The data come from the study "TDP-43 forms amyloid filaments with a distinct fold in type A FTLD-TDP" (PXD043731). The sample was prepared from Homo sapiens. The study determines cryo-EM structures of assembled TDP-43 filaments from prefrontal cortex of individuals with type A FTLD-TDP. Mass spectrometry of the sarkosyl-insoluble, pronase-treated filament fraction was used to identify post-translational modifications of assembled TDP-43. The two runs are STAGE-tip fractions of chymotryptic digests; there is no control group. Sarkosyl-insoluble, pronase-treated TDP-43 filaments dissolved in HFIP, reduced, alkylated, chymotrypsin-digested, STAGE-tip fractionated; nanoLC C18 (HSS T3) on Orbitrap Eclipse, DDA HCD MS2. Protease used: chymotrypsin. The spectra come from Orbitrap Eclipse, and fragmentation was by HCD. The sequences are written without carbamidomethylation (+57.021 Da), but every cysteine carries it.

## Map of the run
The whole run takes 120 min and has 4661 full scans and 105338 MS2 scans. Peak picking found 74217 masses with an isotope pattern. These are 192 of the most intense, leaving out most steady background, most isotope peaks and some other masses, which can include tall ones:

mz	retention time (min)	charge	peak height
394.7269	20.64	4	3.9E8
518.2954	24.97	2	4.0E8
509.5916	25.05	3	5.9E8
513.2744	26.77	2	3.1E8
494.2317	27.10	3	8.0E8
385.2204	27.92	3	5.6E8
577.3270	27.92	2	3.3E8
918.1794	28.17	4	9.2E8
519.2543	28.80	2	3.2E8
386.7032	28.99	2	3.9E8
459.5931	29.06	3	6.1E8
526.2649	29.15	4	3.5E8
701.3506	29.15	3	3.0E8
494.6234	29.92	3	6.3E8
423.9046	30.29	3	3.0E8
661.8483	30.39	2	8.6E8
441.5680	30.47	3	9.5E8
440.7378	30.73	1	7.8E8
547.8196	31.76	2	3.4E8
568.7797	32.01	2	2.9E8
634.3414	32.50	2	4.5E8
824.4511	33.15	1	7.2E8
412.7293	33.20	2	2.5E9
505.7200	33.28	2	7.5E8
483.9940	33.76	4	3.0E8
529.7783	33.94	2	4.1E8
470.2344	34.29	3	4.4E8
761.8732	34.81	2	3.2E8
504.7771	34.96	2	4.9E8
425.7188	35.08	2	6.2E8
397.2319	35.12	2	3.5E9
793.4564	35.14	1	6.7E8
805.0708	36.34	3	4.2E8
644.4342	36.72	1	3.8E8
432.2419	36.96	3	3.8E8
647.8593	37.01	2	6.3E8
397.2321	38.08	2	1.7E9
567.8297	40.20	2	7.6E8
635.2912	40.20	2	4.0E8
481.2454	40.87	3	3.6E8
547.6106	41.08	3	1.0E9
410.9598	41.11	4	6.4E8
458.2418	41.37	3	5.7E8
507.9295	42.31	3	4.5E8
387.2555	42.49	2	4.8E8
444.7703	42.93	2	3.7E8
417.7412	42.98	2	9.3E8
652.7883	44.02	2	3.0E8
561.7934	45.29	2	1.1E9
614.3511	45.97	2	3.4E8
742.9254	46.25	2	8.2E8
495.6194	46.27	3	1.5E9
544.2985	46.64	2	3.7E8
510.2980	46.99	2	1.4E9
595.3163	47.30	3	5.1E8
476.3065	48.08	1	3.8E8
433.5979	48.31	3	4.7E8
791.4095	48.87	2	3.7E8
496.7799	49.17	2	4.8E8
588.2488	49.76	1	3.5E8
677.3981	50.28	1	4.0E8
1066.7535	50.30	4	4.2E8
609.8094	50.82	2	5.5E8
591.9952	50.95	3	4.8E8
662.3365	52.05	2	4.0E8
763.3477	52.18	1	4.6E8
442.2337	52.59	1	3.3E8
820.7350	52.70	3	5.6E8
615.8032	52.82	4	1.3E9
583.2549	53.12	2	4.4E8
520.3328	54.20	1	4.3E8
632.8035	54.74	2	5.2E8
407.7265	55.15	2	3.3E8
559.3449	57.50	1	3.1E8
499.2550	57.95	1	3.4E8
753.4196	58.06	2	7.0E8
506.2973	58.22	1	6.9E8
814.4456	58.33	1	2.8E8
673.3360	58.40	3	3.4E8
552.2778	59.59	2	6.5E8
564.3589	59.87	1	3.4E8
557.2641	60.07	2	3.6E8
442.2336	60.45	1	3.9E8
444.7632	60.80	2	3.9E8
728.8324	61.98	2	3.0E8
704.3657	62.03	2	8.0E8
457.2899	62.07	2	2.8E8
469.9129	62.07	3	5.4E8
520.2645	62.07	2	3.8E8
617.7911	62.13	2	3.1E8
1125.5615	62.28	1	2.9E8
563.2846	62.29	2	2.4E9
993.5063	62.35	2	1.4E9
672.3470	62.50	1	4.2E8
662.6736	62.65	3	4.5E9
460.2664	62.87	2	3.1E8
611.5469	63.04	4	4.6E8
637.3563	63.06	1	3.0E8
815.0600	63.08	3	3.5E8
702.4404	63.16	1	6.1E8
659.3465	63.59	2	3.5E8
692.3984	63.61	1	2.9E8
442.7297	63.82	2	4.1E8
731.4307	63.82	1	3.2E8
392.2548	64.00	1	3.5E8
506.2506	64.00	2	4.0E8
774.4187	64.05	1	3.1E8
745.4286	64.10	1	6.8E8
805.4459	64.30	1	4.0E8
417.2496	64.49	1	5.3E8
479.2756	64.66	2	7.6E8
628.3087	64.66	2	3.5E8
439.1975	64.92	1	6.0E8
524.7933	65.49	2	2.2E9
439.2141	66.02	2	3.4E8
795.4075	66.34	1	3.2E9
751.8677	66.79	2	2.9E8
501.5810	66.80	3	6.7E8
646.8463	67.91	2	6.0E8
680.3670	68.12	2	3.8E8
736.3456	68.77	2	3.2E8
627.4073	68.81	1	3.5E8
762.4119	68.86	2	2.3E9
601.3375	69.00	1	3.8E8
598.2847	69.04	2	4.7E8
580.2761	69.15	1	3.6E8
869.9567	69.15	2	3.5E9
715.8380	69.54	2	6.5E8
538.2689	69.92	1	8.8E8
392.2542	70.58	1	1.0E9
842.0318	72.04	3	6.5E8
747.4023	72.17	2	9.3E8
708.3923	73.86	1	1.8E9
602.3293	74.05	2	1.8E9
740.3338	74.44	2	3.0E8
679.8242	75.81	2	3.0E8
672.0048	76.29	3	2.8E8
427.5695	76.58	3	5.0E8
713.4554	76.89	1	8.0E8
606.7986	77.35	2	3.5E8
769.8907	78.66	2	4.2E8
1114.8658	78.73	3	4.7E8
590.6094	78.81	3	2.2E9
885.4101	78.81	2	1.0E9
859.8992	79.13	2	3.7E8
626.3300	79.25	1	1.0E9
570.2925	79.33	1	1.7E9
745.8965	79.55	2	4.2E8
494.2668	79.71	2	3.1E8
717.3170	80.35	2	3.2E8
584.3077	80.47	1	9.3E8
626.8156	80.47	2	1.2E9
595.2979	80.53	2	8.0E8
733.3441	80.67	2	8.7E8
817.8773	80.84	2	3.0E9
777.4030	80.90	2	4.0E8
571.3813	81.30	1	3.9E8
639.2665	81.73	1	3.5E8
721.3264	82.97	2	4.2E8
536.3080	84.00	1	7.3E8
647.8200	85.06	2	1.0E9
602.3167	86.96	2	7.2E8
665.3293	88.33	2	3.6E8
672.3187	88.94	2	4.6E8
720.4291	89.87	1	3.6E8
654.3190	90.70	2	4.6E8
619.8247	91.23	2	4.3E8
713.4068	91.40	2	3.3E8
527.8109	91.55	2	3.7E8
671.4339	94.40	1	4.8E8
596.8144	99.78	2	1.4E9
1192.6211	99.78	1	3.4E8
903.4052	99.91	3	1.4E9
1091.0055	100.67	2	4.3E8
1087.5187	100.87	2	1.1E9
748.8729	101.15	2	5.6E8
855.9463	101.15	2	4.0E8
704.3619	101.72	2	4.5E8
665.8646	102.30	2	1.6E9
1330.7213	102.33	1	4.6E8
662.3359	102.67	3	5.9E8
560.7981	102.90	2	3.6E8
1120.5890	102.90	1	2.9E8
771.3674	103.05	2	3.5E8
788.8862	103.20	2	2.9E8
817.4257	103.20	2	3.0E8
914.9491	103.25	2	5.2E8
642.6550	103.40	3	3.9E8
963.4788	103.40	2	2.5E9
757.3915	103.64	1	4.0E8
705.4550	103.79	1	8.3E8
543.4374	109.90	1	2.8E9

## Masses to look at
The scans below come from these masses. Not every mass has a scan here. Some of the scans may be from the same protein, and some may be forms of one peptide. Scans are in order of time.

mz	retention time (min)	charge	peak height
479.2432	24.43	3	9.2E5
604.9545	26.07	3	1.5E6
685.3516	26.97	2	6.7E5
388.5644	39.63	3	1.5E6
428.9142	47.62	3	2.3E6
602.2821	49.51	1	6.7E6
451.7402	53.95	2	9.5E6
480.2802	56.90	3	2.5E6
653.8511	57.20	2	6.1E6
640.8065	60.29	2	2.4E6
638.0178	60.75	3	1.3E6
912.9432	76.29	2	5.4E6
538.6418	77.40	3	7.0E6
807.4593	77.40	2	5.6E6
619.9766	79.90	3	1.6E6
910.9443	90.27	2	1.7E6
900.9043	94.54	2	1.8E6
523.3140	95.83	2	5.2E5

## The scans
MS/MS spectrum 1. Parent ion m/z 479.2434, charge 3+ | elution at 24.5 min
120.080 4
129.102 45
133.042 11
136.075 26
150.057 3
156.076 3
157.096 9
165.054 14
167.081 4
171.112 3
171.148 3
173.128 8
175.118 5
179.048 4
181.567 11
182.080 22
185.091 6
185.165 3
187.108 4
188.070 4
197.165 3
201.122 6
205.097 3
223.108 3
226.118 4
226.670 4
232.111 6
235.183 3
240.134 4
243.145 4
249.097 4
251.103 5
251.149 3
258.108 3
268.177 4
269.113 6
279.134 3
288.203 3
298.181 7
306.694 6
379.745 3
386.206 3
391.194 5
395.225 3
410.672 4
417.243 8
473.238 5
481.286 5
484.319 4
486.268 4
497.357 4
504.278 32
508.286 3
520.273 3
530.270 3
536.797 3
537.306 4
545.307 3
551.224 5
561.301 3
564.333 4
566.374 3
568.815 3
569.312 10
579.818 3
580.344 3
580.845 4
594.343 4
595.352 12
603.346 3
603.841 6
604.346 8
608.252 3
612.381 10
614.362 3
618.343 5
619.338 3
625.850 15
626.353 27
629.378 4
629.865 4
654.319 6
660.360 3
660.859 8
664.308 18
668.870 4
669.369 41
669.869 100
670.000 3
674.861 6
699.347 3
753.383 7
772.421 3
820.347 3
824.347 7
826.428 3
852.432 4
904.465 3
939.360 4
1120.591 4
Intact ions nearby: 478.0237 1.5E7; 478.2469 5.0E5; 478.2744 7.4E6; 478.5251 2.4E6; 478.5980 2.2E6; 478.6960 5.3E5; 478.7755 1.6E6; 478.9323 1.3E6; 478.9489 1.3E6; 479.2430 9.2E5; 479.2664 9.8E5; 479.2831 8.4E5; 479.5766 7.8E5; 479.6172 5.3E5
Matched peaks: y4 = 504.278; y5 = 664.308; b5-NH3 = 595.352; imm. C(cam) = 133.042; b5 = 612.381; y3 = 417.243; y6 = 824.347; b5-NH3++ = 298.181; b5++ = 306.694; y10++ = 654.319; precursor-H2O+++ = 473.238; b2-NH3 = 268.177; b4 = 497.357; y4-H2O = 486.268; y7 = 939.360; y2 = 288.203; b6 = 772.421
Peptide matches:
1. KRLVDCCSERL (0.99)
Source protein: MAP kinase-activating death domain protein (MADD, Q8WXG6)

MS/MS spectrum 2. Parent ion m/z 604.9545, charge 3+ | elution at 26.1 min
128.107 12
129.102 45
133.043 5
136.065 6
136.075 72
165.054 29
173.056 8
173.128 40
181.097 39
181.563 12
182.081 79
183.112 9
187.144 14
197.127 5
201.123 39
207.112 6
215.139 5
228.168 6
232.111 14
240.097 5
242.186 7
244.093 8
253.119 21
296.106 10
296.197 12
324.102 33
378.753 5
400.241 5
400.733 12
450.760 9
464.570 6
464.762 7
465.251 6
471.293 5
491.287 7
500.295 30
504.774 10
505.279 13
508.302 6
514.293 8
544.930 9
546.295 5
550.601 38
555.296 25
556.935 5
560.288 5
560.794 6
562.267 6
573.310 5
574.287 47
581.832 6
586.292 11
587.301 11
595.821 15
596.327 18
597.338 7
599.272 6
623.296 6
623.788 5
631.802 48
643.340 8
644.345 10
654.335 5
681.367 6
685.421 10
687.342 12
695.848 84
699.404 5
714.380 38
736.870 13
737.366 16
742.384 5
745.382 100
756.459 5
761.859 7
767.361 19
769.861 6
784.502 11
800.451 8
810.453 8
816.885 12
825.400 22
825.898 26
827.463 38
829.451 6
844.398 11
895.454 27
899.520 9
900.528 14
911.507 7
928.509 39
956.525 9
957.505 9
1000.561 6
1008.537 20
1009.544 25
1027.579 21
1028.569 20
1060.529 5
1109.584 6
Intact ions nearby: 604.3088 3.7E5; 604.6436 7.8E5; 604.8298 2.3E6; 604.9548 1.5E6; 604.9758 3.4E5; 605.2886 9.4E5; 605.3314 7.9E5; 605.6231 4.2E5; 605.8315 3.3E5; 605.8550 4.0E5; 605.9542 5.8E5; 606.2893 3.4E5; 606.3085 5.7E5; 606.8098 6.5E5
Matched peaks: y13++ = 745.382; y12++ = 695.848; imm. Y = 136.075; y11++ = 631.802; y10++ = 574.287; y14+++ = 550.601; b2 = 324.102; y14++ isotope = 825.898; y14++ = 825.400; y13-NH3++ isotope = 737.366; y13-NH3++ = 736.870; y7++ = 400.733; y14-NH3++ = 816.885; y12-NH3++ = 687.342; y6 = 644.345; a2 = 296.106; y7 = 800.451; precursor-NH3+++ = 599.272; y11-NH3++ = 623.296; b13++ = 769.861; y8++ = 465.251; y5 = 573.310; imm. C(cam) = 133.043; y9 = 1060.529
Peptide matches:
1. YCVKDSMERAAARQQ (0.99)
Source protein: MAP kinase-activating death domain protein (MADD, Q8WXG6)

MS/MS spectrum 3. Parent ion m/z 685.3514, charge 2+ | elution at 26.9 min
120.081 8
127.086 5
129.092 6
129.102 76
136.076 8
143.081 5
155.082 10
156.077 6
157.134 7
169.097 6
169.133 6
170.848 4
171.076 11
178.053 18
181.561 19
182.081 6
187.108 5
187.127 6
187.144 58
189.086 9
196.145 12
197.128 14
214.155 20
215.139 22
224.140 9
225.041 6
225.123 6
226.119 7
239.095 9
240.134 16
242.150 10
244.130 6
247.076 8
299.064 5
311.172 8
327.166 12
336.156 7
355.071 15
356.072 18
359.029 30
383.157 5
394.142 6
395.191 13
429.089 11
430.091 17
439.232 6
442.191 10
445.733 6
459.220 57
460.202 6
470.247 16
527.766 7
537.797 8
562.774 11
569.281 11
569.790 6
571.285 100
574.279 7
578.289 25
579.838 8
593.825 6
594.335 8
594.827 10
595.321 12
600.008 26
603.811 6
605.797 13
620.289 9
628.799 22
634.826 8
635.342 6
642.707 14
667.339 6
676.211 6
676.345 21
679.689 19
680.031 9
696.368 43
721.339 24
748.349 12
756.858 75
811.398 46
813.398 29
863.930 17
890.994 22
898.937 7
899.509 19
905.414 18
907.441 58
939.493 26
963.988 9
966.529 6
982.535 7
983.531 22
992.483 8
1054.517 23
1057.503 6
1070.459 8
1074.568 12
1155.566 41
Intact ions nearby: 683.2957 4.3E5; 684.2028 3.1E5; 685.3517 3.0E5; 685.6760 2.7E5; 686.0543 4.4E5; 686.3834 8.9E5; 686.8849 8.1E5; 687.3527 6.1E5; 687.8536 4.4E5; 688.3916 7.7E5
Matched peaks: a2 = 187.144; y7 = 811.398; y6 = 696.368; y10 = 1155.566; y8 = 939.493; y10++ = 578.289; y9 = 1054.517; b2 = 215.139; precursor-H2O++ = 676.345; y8++ = 470.247; b2-H2O = 197.128; y5 = 595.321; y10-H2O++ = 569.281; y11++ = 634.826; imm. Y = 136.076; y9++ = 527.766; y1 = 182.081; y3 = 439.232; internal TDKD = 460.202
Peptide matches:
1. TLTDKDTGVTRY (0.99)
Source protein: MAP kinase-activating death domain protein (MADD, Q8WXG6)

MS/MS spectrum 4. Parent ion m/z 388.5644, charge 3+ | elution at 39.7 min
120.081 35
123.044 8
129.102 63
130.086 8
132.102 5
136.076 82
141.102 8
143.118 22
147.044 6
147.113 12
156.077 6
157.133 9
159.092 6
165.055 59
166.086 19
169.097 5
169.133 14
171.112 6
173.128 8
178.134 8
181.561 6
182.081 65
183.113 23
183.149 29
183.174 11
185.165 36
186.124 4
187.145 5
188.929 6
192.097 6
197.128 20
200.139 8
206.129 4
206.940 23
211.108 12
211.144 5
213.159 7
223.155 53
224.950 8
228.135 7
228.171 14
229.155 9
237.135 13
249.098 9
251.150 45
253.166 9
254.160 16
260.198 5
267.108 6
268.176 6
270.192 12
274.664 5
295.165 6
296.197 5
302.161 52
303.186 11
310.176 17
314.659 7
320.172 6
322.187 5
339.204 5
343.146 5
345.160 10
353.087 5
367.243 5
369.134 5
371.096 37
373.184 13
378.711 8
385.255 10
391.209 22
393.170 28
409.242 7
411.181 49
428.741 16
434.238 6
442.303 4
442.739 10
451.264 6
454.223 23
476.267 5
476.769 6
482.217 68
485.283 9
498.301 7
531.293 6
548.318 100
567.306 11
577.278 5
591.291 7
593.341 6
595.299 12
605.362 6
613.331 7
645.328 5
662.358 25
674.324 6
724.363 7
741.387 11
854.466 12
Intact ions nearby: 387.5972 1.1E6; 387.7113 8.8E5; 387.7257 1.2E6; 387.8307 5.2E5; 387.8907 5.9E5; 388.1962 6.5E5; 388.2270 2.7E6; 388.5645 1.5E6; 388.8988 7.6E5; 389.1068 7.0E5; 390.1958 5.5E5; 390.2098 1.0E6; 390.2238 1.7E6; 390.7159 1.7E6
Matched peaks: y1-H2O = 129.102; a2 = 185.165; y7 = 854.466; y1 = 147.113; y6 = 741.387; y1-NH3 = 130.086; y4 = 498.301; b2 = 213.159; y5 = 613.331; y6-NH3 = 724.363; y8++ isotope = 476.769; y8++ = 476.267; y2 = 260.198
Peptide matches:
1. VLPLQDHTIK (0.90)
Source protein: Coatomer subunit beta (COPB1, P53618)

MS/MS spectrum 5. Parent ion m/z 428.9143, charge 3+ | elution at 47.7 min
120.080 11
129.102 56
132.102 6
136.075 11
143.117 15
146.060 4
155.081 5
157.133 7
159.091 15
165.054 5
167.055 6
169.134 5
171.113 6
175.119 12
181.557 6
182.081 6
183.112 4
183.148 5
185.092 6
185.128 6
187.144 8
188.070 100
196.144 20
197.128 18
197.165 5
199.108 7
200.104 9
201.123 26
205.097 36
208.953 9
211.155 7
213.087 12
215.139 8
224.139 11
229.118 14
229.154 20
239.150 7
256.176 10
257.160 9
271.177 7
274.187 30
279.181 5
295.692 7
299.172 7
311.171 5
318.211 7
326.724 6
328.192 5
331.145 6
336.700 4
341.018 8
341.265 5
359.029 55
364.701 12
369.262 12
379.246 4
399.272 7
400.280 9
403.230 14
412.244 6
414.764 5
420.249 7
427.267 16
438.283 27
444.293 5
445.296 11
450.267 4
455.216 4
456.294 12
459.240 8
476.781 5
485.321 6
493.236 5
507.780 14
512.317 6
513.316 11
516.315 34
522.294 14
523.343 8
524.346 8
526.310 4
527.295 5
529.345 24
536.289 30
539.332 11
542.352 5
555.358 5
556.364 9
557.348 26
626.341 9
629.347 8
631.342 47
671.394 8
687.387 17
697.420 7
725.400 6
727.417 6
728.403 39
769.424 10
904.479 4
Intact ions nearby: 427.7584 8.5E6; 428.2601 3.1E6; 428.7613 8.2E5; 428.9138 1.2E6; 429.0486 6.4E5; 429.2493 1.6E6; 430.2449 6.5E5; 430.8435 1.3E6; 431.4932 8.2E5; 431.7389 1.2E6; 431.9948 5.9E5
Matched peaks: y5 = 631.342; y4 = 516.315; y2 = 274.187; b4-H2O = 438.283; y3 = 403.230; b3 = 369.262; b4 = 456.294; y1 = 175.119; y6++ = 364.701; b5-H2O = 539.332; b2-NH3++ = 120.080; b7 = 769.424; b2 = 256.176; y2-NH3 = 257.160; b2-NH3 = 239.150; a3 = 341.265; internal PDLE = 455.216
Peptide matches:
1. RVLSTPDLEVR (0.99)
Source protein: Coatomer subunit beta (COPB1, P53618)

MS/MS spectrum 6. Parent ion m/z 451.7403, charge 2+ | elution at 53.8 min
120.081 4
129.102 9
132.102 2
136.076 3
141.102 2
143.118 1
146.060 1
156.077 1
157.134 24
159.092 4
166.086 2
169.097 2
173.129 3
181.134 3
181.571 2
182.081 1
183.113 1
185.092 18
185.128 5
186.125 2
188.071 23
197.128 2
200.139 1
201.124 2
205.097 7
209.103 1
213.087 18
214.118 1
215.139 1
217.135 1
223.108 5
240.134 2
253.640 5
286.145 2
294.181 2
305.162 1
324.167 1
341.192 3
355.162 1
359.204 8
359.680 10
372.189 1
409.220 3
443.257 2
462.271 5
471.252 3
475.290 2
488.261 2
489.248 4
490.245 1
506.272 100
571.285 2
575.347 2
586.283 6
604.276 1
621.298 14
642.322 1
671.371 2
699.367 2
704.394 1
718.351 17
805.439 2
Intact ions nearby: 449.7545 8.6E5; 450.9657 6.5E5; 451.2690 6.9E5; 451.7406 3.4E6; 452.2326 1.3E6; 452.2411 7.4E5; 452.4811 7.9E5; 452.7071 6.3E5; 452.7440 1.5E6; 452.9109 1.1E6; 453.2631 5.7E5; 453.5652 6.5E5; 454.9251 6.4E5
Matched peaks: y4 = 506.272; a2 = 157.134; internal PD = 213.087; internal PS = 185.092; y6 = 718.351; y5 = 621.298; y6++ = 359.680; b2 = 185.128; y4++ = 253.640; imm. F = 120.081; y4-NH3 = 489.248; y3 = 409.220; internal PSR = 341.192; y4-H2O = 488.261; y1 = 166.086; y2-NH3 = 305.162; y5-NH3 = 604.276
Peptide matches:
1. ALPDPSRF (0.99)
Source protein: MAP kinase-activating death domain protein (MADD, Q8WXG6)

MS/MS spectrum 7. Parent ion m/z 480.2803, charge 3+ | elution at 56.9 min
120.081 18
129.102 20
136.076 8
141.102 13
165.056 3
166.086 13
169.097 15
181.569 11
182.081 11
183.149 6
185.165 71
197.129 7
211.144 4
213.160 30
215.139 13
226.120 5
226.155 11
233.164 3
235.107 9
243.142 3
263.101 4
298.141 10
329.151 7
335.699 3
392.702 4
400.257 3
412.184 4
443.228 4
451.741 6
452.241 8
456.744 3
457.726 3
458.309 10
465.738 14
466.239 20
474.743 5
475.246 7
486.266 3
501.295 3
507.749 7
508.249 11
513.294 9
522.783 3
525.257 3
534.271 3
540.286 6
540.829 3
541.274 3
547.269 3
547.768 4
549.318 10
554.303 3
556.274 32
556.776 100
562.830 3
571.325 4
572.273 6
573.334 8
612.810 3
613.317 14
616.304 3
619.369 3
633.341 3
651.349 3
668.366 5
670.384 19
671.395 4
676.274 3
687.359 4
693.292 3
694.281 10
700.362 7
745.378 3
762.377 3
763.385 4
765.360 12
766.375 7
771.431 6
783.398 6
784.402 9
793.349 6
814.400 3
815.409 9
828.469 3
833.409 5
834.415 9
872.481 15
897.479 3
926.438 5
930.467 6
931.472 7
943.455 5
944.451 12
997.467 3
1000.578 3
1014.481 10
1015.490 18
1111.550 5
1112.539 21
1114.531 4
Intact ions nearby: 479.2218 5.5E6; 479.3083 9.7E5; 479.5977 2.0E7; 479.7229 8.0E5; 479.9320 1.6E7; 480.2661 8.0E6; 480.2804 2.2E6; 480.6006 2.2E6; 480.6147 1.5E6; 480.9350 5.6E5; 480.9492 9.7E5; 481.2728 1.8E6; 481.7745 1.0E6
Matched peaks: y6 = 670.384; y8 = 872.481; a2 = 215.139; y10++ = 549.318; y4 = 458.309; y5 = 573.334; y7 = 771.431; y6++ = 335.699; y9 = 1000.578
Peptide matches:
1. EIVPKTTPDGRLL (0.90)
Source protein: Coatomer subunit beta (COPB1, P53618)

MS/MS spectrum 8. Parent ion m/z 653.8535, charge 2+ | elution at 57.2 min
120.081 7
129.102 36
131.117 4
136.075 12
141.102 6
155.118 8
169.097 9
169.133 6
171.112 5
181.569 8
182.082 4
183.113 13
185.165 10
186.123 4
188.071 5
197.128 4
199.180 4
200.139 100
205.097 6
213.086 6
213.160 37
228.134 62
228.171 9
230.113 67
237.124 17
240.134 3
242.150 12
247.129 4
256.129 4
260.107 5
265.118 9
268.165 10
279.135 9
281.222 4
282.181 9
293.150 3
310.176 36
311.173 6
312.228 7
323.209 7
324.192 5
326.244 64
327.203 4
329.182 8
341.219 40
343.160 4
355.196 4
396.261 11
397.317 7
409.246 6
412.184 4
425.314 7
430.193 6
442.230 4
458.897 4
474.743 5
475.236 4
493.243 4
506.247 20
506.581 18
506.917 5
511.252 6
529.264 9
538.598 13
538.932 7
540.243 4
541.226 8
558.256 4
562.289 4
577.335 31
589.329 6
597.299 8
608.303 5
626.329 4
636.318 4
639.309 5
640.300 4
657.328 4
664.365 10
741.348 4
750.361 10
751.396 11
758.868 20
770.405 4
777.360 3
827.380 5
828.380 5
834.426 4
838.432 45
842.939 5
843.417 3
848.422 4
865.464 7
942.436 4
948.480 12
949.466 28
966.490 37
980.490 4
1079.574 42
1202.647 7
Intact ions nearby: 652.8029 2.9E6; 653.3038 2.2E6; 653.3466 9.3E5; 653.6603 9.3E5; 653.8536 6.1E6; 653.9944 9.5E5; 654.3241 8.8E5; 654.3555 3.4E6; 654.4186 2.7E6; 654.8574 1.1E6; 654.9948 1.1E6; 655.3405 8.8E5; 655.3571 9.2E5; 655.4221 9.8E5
Matched peaks: a2 = 200.139; b2 = 228.134; y8 = 838.432; y10 = 1079.574; b3 = 341.219; y9 = 966.490; y2 = 310.176; y5 = 577.335; y9-NH3 = 949.466; internal LQ = 242.150; y9-H2O = 948.480; imm. Y = 136.075; y7 = 751.396; internal PAVK = 396.261; internal PAV = 268.165; y6 = 664.365; internal PA = 169.097; internal VK = 228.171; internal LQS = 329.182; b3-H2O = 323.209; internal PA-CO = 141.102; y3 = 409.246; internal LQS-H2O = 311.173; y9-H2O++ = 474.743; b3-NH3 = 324.192; internal AV = 171.112; y1 = 182.082; internal SSPA = 343.160; internal SPAV = 355.196; y9-NH3++ = 475.236; internal SPA = 256.129; y2-NH3 = 293.150
Peptide matches:
1. NLLQSSSPAVKY (0.99)
Source protein: Coatomer subunit beta (COPB1, P53618)

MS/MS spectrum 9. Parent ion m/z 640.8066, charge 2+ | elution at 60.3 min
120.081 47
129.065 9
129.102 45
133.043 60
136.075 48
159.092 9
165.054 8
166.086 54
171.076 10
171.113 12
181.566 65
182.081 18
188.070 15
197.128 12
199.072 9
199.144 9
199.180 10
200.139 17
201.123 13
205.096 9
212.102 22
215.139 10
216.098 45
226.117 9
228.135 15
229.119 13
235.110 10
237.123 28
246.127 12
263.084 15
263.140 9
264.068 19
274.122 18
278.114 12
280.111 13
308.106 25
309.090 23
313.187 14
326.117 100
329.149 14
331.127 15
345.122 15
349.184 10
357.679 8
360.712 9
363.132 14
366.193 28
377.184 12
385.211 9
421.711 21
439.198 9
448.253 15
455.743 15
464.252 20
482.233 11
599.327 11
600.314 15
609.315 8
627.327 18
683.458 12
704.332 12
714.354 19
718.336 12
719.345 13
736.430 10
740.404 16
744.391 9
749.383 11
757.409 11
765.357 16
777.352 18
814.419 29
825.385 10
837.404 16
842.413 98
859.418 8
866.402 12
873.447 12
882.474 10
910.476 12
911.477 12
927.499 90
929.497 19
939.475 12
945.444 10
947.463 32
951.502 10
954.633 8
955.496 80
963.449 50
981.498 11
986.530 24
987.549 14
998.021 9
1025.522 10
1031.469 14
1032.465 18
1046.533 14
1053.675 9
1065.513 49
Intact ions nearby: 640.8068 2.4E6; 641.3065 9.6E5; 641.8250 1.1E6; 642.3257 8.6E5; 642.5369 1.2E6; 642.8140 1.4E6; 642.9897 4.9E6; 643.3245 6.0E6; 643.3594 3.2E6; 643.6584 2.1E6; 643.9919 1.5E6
Matched peaks: y2 = 326.117; b7 = 842.413; a8 = 927.499; b8 = 955.496; imm. C(cam) = 133.043; y1 = 166.086; y8 = 1065.513; imm. F = 120.081; b2 = 216.098; a7 = 814.419; y2-H2O = 308.106; b7++ = 421.711; b6 = 714.354; y6 = 837.404; b3 = 331.127; b5 = 600.314; b7-NH3 = 825.385; y3 = 439.198; b2-NH3 = 199.072; b6++ = 357.679
Peptide matches:
1. SQDLRNQICF (0.99)
Source protein: Atypical kinase COQ8B, mitochondrial (COQ8B, Q96D53)

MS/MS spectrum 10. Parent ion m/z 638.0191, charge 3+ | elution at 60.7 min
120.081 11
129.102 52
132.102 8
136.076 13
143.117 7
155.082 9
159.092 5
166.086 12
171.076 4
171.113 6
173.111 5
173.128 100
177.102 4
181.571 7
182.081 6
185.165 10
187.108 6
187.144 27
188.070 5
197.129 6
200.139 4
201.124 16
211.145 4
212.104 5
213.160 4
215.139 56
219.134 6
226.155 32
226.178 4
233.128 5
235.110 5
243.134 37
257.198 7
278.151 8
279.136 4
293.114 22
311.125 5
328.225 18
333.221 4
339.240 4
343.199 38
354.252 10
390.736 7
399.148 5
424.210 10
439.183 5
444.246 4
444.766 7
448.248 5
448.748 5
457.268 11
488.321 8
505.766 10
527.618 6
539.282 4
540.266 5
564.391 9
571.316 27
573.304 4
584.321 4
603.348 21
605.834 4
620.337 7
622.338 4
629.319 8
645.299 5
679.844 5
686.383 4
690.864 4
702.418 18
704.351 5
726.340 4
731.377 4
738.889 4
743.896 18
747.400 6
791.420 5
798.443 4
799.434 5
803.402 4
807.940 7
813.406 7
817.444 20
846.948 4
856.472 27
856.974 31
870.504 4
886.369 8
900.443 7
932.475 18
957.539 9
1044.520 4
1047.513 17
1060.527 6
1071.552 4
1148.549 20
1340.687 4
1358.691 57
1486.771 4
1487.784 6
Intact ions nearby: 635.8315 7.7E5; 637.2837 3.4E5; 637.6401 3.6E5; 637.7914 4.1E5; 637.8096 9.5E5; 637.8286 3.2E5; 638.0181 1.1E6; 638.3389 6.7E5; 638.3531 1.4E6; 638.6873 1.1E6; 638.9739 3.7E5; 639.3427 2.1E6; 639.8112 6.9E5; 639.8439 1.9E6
Matched peaks: a2 = 173.128; y12 = 1358.691; y6-NH3++ = 343.199; y15++ isotope = 856.974; y15+++ = 571.316; y15++ = 856.472; y5 = 603.348; y10 = 1148.549; y7 = 817.444; y6 = 702.418; y13++ = 743.896; y8 = 932.475; y9 = 1047.513; b2 = 201.124; internal PKK = 354.252; internal PKKPI = 564.391; y4 = 488.321; y1 = 132.102; y14++ = 807.940; y13 isotope = 1487.784; y2 = 219.134; y7-H2O = 799.434; b13-NH3++ = 704.351; y12++ = 679.844; y13 = 1486.771; y12-H2O = 1340.687; internal LPK = 339.240
Peptide matches:
1. SLPKKPITDDDVDRISL (0.99)
Source protein: Coatomer subunit beta (COPB1, P53618)

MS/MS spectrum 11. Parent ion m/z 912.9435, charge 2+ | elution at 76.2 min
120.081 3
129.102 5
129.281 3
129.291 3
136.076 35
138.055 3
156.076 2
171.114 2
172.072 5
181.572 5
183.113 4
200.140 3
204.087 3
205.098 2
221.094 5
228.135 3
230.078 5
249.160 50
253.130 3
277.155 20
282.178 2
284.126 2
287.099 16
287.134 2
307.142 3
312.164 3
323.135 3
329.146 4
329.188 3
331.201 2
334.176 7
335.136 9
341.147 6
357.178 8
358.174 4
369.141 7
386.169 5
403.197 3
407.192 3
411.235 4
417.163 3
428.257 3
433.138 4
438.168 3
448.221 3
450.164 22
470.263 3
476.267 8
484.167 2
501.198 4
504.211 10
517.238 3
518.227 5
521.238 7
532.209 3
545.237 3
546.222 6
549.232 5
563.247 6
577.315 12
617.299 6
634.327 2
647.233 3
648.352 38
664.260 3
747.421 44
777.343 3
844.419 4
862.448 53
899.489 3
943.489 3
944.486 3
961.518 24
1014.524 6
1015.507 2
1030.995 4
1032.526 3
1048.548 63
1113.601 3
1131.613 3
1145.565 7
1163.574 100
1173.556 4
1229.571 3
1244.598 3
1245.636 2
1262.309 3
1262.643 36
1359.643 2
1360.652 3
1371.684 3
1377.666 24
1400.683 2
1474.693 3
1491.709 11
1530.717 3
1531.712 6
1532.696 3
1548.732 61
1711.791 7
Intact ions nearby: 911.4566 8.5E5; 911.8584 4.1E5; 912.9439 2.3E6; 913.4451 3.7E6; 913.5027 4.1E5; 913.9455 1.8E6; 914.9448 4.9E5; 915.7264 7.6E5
Matched peaks: y11 = 1163.574; y10 = 1048.548; y15 = 1548.732; y8 = 862.448; a2 = 249.160; y7 = 747.421; y6 = 648.352; y12 = 1262.643; imm. Y = 136.076; y13 = 1377.666; y9 = 961.518; internal YGND = 450.164; b2 = 277.155; internal GND = 287.099; y5 = 577.315; y14 = 1491.709; internal YGN = 335.136; y4 = 476.267; b3 = 334.176; y11-H2O = 1145.565; y16 = 1711.791; b5 = 563.247; b5-NH3 = 546.222; y15-NH3 = 1531.712; internal GNDV = 386.169; internal GN = 172.072; y2 = 221.094; internal ND = 230.078; internal NDV = 329.146; internal DVDS = 417.163; b7 = 777.343; y13-NH3 = 1360.652; b4 = 448.221; y9-NH3 = 944.486; b5-H2O = 545.237; y14-NH3 = 1474.693; y15-H2O = 1530.717; internal VA = 171.114
Peptide matches:
1. IYGNDVDSVDVATRVAM (0.99)
Source protein: MAP kinase-activating death domain protein (MADD, Q8WXG6)

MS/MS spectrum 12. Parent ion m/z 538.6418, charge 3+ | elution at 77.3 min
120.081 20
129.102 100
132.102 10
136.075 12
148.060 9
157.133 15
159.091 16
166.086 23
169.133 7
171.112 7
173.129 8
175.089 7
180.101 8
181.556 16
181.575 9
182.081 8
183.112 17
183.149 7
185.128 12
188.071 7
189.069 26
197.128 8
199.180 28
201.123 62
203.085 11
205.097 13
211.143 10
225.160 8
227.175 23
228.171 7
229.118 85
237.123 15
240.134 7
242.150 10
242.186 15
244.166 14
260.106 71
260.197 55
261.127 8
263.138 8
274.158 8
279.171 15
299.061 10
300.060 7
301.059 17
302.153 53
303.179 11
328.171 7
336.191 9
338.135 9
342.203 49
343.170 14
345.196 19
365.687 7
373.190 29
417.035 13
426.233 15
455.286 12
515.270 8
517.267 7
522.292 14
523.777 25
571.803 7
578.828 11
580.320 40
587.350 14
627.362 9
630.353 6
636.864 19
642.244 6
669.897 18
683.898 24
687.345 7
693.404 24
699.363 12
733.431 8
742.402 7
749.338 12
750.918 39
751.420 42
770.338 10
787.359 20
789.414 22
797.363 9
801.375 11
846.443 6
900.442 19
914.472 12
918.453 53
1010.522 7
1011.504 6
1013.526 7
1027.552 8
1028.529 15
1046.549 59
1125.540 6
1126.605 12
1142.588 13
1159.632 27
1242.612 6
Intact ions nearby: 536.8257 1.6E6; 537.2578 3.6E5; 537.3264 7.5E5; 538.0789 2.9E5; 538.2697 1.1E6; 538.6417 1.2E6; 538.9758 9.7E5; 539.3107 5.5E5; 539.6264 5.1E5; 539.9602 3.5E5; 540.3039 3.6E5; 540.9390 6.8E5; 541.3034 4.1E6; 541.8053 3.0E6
Matched peaks: b2 = 229.118; a2 = 201.123; y9 = 1046.549; y2 = 260.197; y8 = 918.453; b3 = 342.203; y13++ isotope = 751.420; y10++ = 580.320; y13++ = 750.918; y10 = 1159.632; y9++ = 523.777; y12++ = 693.404; y7 = 789.414; y11++ = 636.864; y8-H2O = 900.442; y2-H2O = 242.186; y9-H2O = 1028.529; y5 = 587.350; b4 = 455.286; y1 = 132.102; y9-NH3++ = 515.270; y13-NH3++ = 742.402; y10-NH3++ = 571.803
Peptide matches:
1. IDLIIKESDNNVKL (0.99)
Source protein: Coatomer subunit beta (COPB1, P53618)

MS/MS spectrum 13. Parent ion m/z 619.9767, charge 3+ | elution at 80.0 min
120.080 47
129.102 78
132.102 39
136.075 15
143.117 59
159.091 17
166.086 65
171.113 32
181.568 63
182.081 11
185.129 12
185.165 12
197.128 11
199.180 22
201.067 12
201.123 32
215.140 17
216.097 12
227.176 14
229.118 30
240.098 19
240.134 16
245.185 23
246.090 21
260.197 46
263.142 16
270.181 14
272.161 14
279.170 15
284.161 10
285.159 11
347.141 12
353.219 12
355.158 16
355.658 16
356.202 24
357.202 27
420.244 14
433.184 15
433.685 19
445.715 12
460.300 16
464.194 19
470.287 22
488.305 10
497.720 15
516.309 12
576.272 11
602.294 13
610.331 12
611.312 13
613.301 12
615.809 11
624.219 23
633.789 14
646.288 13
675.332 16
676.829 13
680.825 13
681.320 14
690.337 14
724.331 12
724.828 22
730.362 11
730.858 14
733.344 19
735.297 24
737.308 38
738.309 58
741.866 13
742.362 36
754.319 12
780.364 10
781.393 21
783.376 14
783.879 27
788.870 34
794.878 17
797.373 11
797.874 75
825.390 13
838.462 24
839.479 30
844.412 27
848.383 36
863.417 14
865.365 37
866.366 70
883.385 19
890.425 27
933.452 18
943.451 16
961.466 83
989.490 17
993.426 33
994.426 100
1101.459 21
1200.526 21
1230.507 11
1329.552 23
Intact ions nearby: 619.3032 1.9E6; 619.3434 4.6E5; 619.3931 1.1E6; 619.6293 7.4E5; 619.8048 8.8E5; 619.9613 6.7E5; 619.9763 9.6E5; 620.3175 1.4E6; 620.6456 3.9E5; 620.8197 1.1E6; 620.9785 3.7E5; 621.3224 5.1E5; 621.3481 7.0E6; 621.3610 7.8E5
Matched peaks: a2 = 143.117; imm. F = 120.080; y2 = 260.197; y1 = 132.102; b2 = 171.113; y14++ = 844.412; y6 = 781.393; y13++ = 794.878; y8 = 989.490; b3 = 270.181; y12++ isotope = 730.858; y11++ = 680.825; y12++ = 730.362
Peptide matches:
1. GIVEVENQAHCDFVKL (0.90)
Source protein: Septin-5 (SEPTIN5, Q99719)

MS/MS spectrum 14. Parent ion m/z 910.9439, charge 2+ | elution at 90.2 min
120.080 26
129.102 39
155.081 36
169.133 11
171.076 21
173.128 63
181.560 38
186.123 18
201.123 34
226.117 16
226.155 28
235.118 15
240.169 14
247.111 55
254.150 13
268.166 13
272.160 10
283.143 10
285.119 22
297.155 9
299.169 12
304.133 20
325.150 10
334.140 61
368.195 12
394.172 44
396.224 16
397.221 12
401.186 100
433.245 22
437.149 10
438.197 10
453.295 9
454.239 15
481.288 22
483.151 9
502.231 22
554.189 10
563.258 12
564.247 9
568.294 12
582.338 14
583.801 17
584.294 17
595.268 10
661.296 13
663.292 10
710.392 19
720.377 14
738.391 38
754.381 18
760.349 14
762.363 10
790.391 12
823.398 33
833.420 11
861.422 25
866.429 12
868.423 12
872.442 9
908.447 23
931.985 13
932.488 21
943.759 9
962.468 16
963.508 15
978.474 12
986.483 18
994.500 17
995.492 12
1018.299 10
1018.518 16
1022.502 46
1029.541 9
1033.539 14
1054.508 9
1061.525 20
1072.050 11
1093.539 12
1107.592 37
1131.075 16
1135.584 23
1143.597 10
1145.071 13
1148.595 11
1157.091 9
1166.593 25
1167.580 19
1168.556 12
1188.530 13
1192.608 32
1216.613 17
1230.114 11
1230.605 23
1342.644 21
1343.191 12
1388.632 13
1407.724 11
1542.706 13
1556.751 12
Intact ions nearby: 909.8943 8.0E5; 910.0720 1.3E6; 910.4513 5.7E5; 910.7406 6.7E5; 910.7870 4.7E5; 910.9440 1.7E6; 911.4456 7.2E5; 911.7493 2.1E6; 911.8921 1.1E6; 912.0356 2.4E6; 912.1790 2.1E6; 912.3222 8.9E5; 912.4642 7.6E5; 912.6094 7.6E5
Matched peaks: a2 = 173.128; b2 = 201.123; imm. F = 120.080; y4 = 433.245; b11 = 1061.525; b10 = 962.468; a11 = 1033.539; y7 = 760.349; b3-H2O = 254.150; b14 = 1388.632; b16 = 1542.706; b5-H2O = 368.195; y9-H2O = 978.474; y10 = 1093.539; b3 = 272.160; y6 = 663.292
Peptide matches:
1. SIAGGIDNPHVPDDPGIF (0.90)
Source protein: Disks large homolog 3 (DLG3, Q92796)

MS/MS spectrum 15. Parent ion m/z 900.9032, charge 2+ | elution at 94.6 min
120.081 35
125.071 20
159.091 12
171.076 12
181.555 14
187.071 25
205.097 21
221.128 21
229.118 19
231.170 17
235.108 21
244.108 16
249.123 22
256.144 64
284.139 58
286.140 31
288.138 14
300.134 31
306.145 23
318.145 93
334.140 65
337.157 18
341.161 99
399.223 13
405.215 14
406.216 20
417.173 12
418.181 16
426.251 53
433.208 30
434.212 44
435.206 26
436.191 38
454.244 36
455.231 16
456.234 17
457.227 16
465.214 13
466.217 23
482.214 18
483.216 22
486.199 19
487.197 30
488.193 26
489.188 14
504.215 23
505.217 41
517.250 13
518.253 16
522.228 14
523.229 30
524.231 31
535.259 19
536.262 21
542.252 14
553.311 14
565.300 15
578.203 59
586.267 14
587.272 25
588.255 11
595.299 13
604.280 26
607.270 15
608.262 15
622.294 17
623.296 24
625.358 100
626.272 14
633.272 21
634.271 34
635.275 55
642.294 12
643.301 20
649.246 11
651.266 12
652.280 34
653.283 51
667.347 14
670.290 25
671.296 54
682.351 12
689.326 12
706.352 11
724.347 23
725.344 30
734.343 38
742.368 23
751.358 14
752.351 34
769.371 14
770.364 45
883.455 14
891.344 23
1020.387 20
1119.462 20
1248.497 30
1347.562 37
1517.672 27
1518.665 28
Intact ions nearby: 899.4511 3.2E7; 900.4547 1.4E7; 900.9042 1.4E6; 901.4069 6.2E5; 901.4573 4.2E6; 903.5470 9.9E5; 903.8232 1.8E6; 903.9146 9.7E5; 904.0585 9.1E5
Matched peaks: b3 = 341.161; a2 = 256.144; y4 = 578.203; b2 = 284.139; a4 = 426.251; y11 = 1347.562; b4 = 454.244; imm. F = 120.081; y10 = 1248.497; y13 isotope = 1518.665; y13 = 1517.672; y7 = 891.344; y9 = 1119.462; y8 = 1020.387; internal VEVE = 457.227; b5 = 553.311; internal GIVE = 399.223; imm. W = 159.091; b6 = 682.351; y5 = 649.246
Peptide matches:
1. PWGIVEVENQAHCDF (0.99)
Source protein: Septin-5 (SEPTIN5, Q99719)

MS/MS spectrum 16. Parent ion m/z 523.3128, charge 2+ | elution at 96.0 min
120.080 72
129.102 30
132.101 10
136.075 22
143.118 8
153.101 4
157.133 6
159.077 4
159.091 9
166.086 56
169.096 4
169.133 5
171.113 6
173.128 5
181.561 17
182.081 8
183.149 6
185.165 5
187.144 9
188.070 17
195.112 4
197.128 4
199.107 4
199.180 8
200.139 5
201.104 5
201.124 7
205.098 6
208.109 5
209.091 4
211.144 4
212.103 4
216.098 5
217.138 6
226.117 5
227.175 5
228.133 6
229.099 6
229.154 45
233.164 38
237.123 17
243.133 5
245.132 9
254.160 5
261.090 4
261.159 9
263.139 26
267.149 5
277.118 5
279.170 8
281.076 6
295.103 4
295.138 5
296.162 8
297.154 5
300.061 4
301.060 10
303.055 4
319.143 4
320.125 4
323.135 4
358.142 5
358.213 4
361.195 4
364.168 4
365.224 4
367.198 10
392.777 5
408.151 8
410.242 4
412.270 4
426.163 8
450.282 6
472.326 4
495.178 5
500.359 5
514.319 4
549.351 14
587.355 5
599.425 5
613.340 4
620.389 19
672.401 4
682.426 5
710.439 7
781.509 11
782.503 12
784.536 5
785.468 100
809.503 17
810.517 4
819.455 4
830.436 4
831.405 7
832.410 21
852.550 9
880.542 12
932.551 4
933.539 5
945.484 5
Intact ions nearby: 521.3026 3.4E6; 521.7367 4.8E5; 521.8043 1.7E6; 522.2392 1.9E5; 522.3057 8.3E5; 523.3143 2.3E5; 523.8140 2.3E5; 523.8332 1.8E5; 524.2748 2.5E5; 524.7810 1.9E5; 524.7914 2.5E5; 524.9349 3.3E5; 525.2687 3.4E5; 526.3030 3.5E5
Matched peaks: y7 = 785.468; imm. F = 120.080; y1 = 166.086; a2 = 233.164; internal PRPVVA = 620.389; b7 = 809.503; y2 = 237.123; internal PRPVV = 549.351; b8 = 880.542; a7 = 781.509; a8 = 852.550; b2 = 261.159; b6 = 710.439; internal PRPV = 450.282; b3 = 358.213; y8 = 932.551; b4 = 514.319
Peptide matches:
1. LFPRPVVAF (0.99)
Source protein: MAP kinase-activating death domain protein (MADD, Q8WXG6)

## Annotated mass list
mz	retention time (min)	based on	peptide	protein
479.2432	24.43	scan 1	KRLVDCCSERL	MADD
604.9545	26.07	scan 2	YCVKDSMERAAARQQ	MADD
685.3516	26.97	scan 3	TLTDKDTGVTRY	MADD
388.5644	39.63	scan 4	VLPLQDHTIK	COPB1
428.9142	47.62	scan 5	RVLSTPDLEVR	COPB1
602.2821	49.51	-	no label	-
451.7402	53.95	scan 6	ALPDPSRF	MADD
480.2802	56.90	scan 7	EIVPKTTPDGRLL	COPB1
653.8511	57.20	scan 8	NLLQSSSPAVKY	COPB1
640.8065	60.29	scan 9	SQDLRNQICF	COQ8B
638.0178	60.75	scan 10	SLPKKPITDDDVDRISL	COPB1
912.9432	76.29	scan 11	IYGNDVDSVDVATRVAM	MADD
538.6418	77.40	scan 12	IDLIIKESDNNVKL	COPB1
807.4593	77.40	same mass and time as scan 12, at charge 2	IDLIIKESDNNVKL	COPB1
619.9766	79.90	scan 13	GIVEVENQAHCDFVKL	SEPTIN5
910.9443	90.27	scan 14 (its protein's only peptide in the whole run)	SIAGGIDNPHVPDDPGIF	DLG3 (rests on one peptide)
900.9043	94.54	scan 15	PWGIVEVENQAHCDF	SEPTIN5
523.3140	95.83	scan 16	LFPRPVVAF	MADD

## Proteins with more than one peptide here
- Scans 1, 2, 3, 6, 11 and 16: 6 peptides of MAP kinase-activating death domain protein (MADD, Q8WXG6). These scans cover residues 80-91, 197-207, 283-290, 477-493, 515-523 and 1520-1534 of its 1647 residues.
- Scans 4, 5, 7, 8, 10 and 12: 6 peptides of Coatomer subunit beta (COPB1, P53618). These scans cover residues 66-75, 83-95, 251-262, 286-299, 327-337 and 599-615 of its 953 residues.
- Scans 13 and 15: 2 peptides of Septin-5 (SEPTIN5, Q99719). These scans cover residues 266-283 of its 369 residues.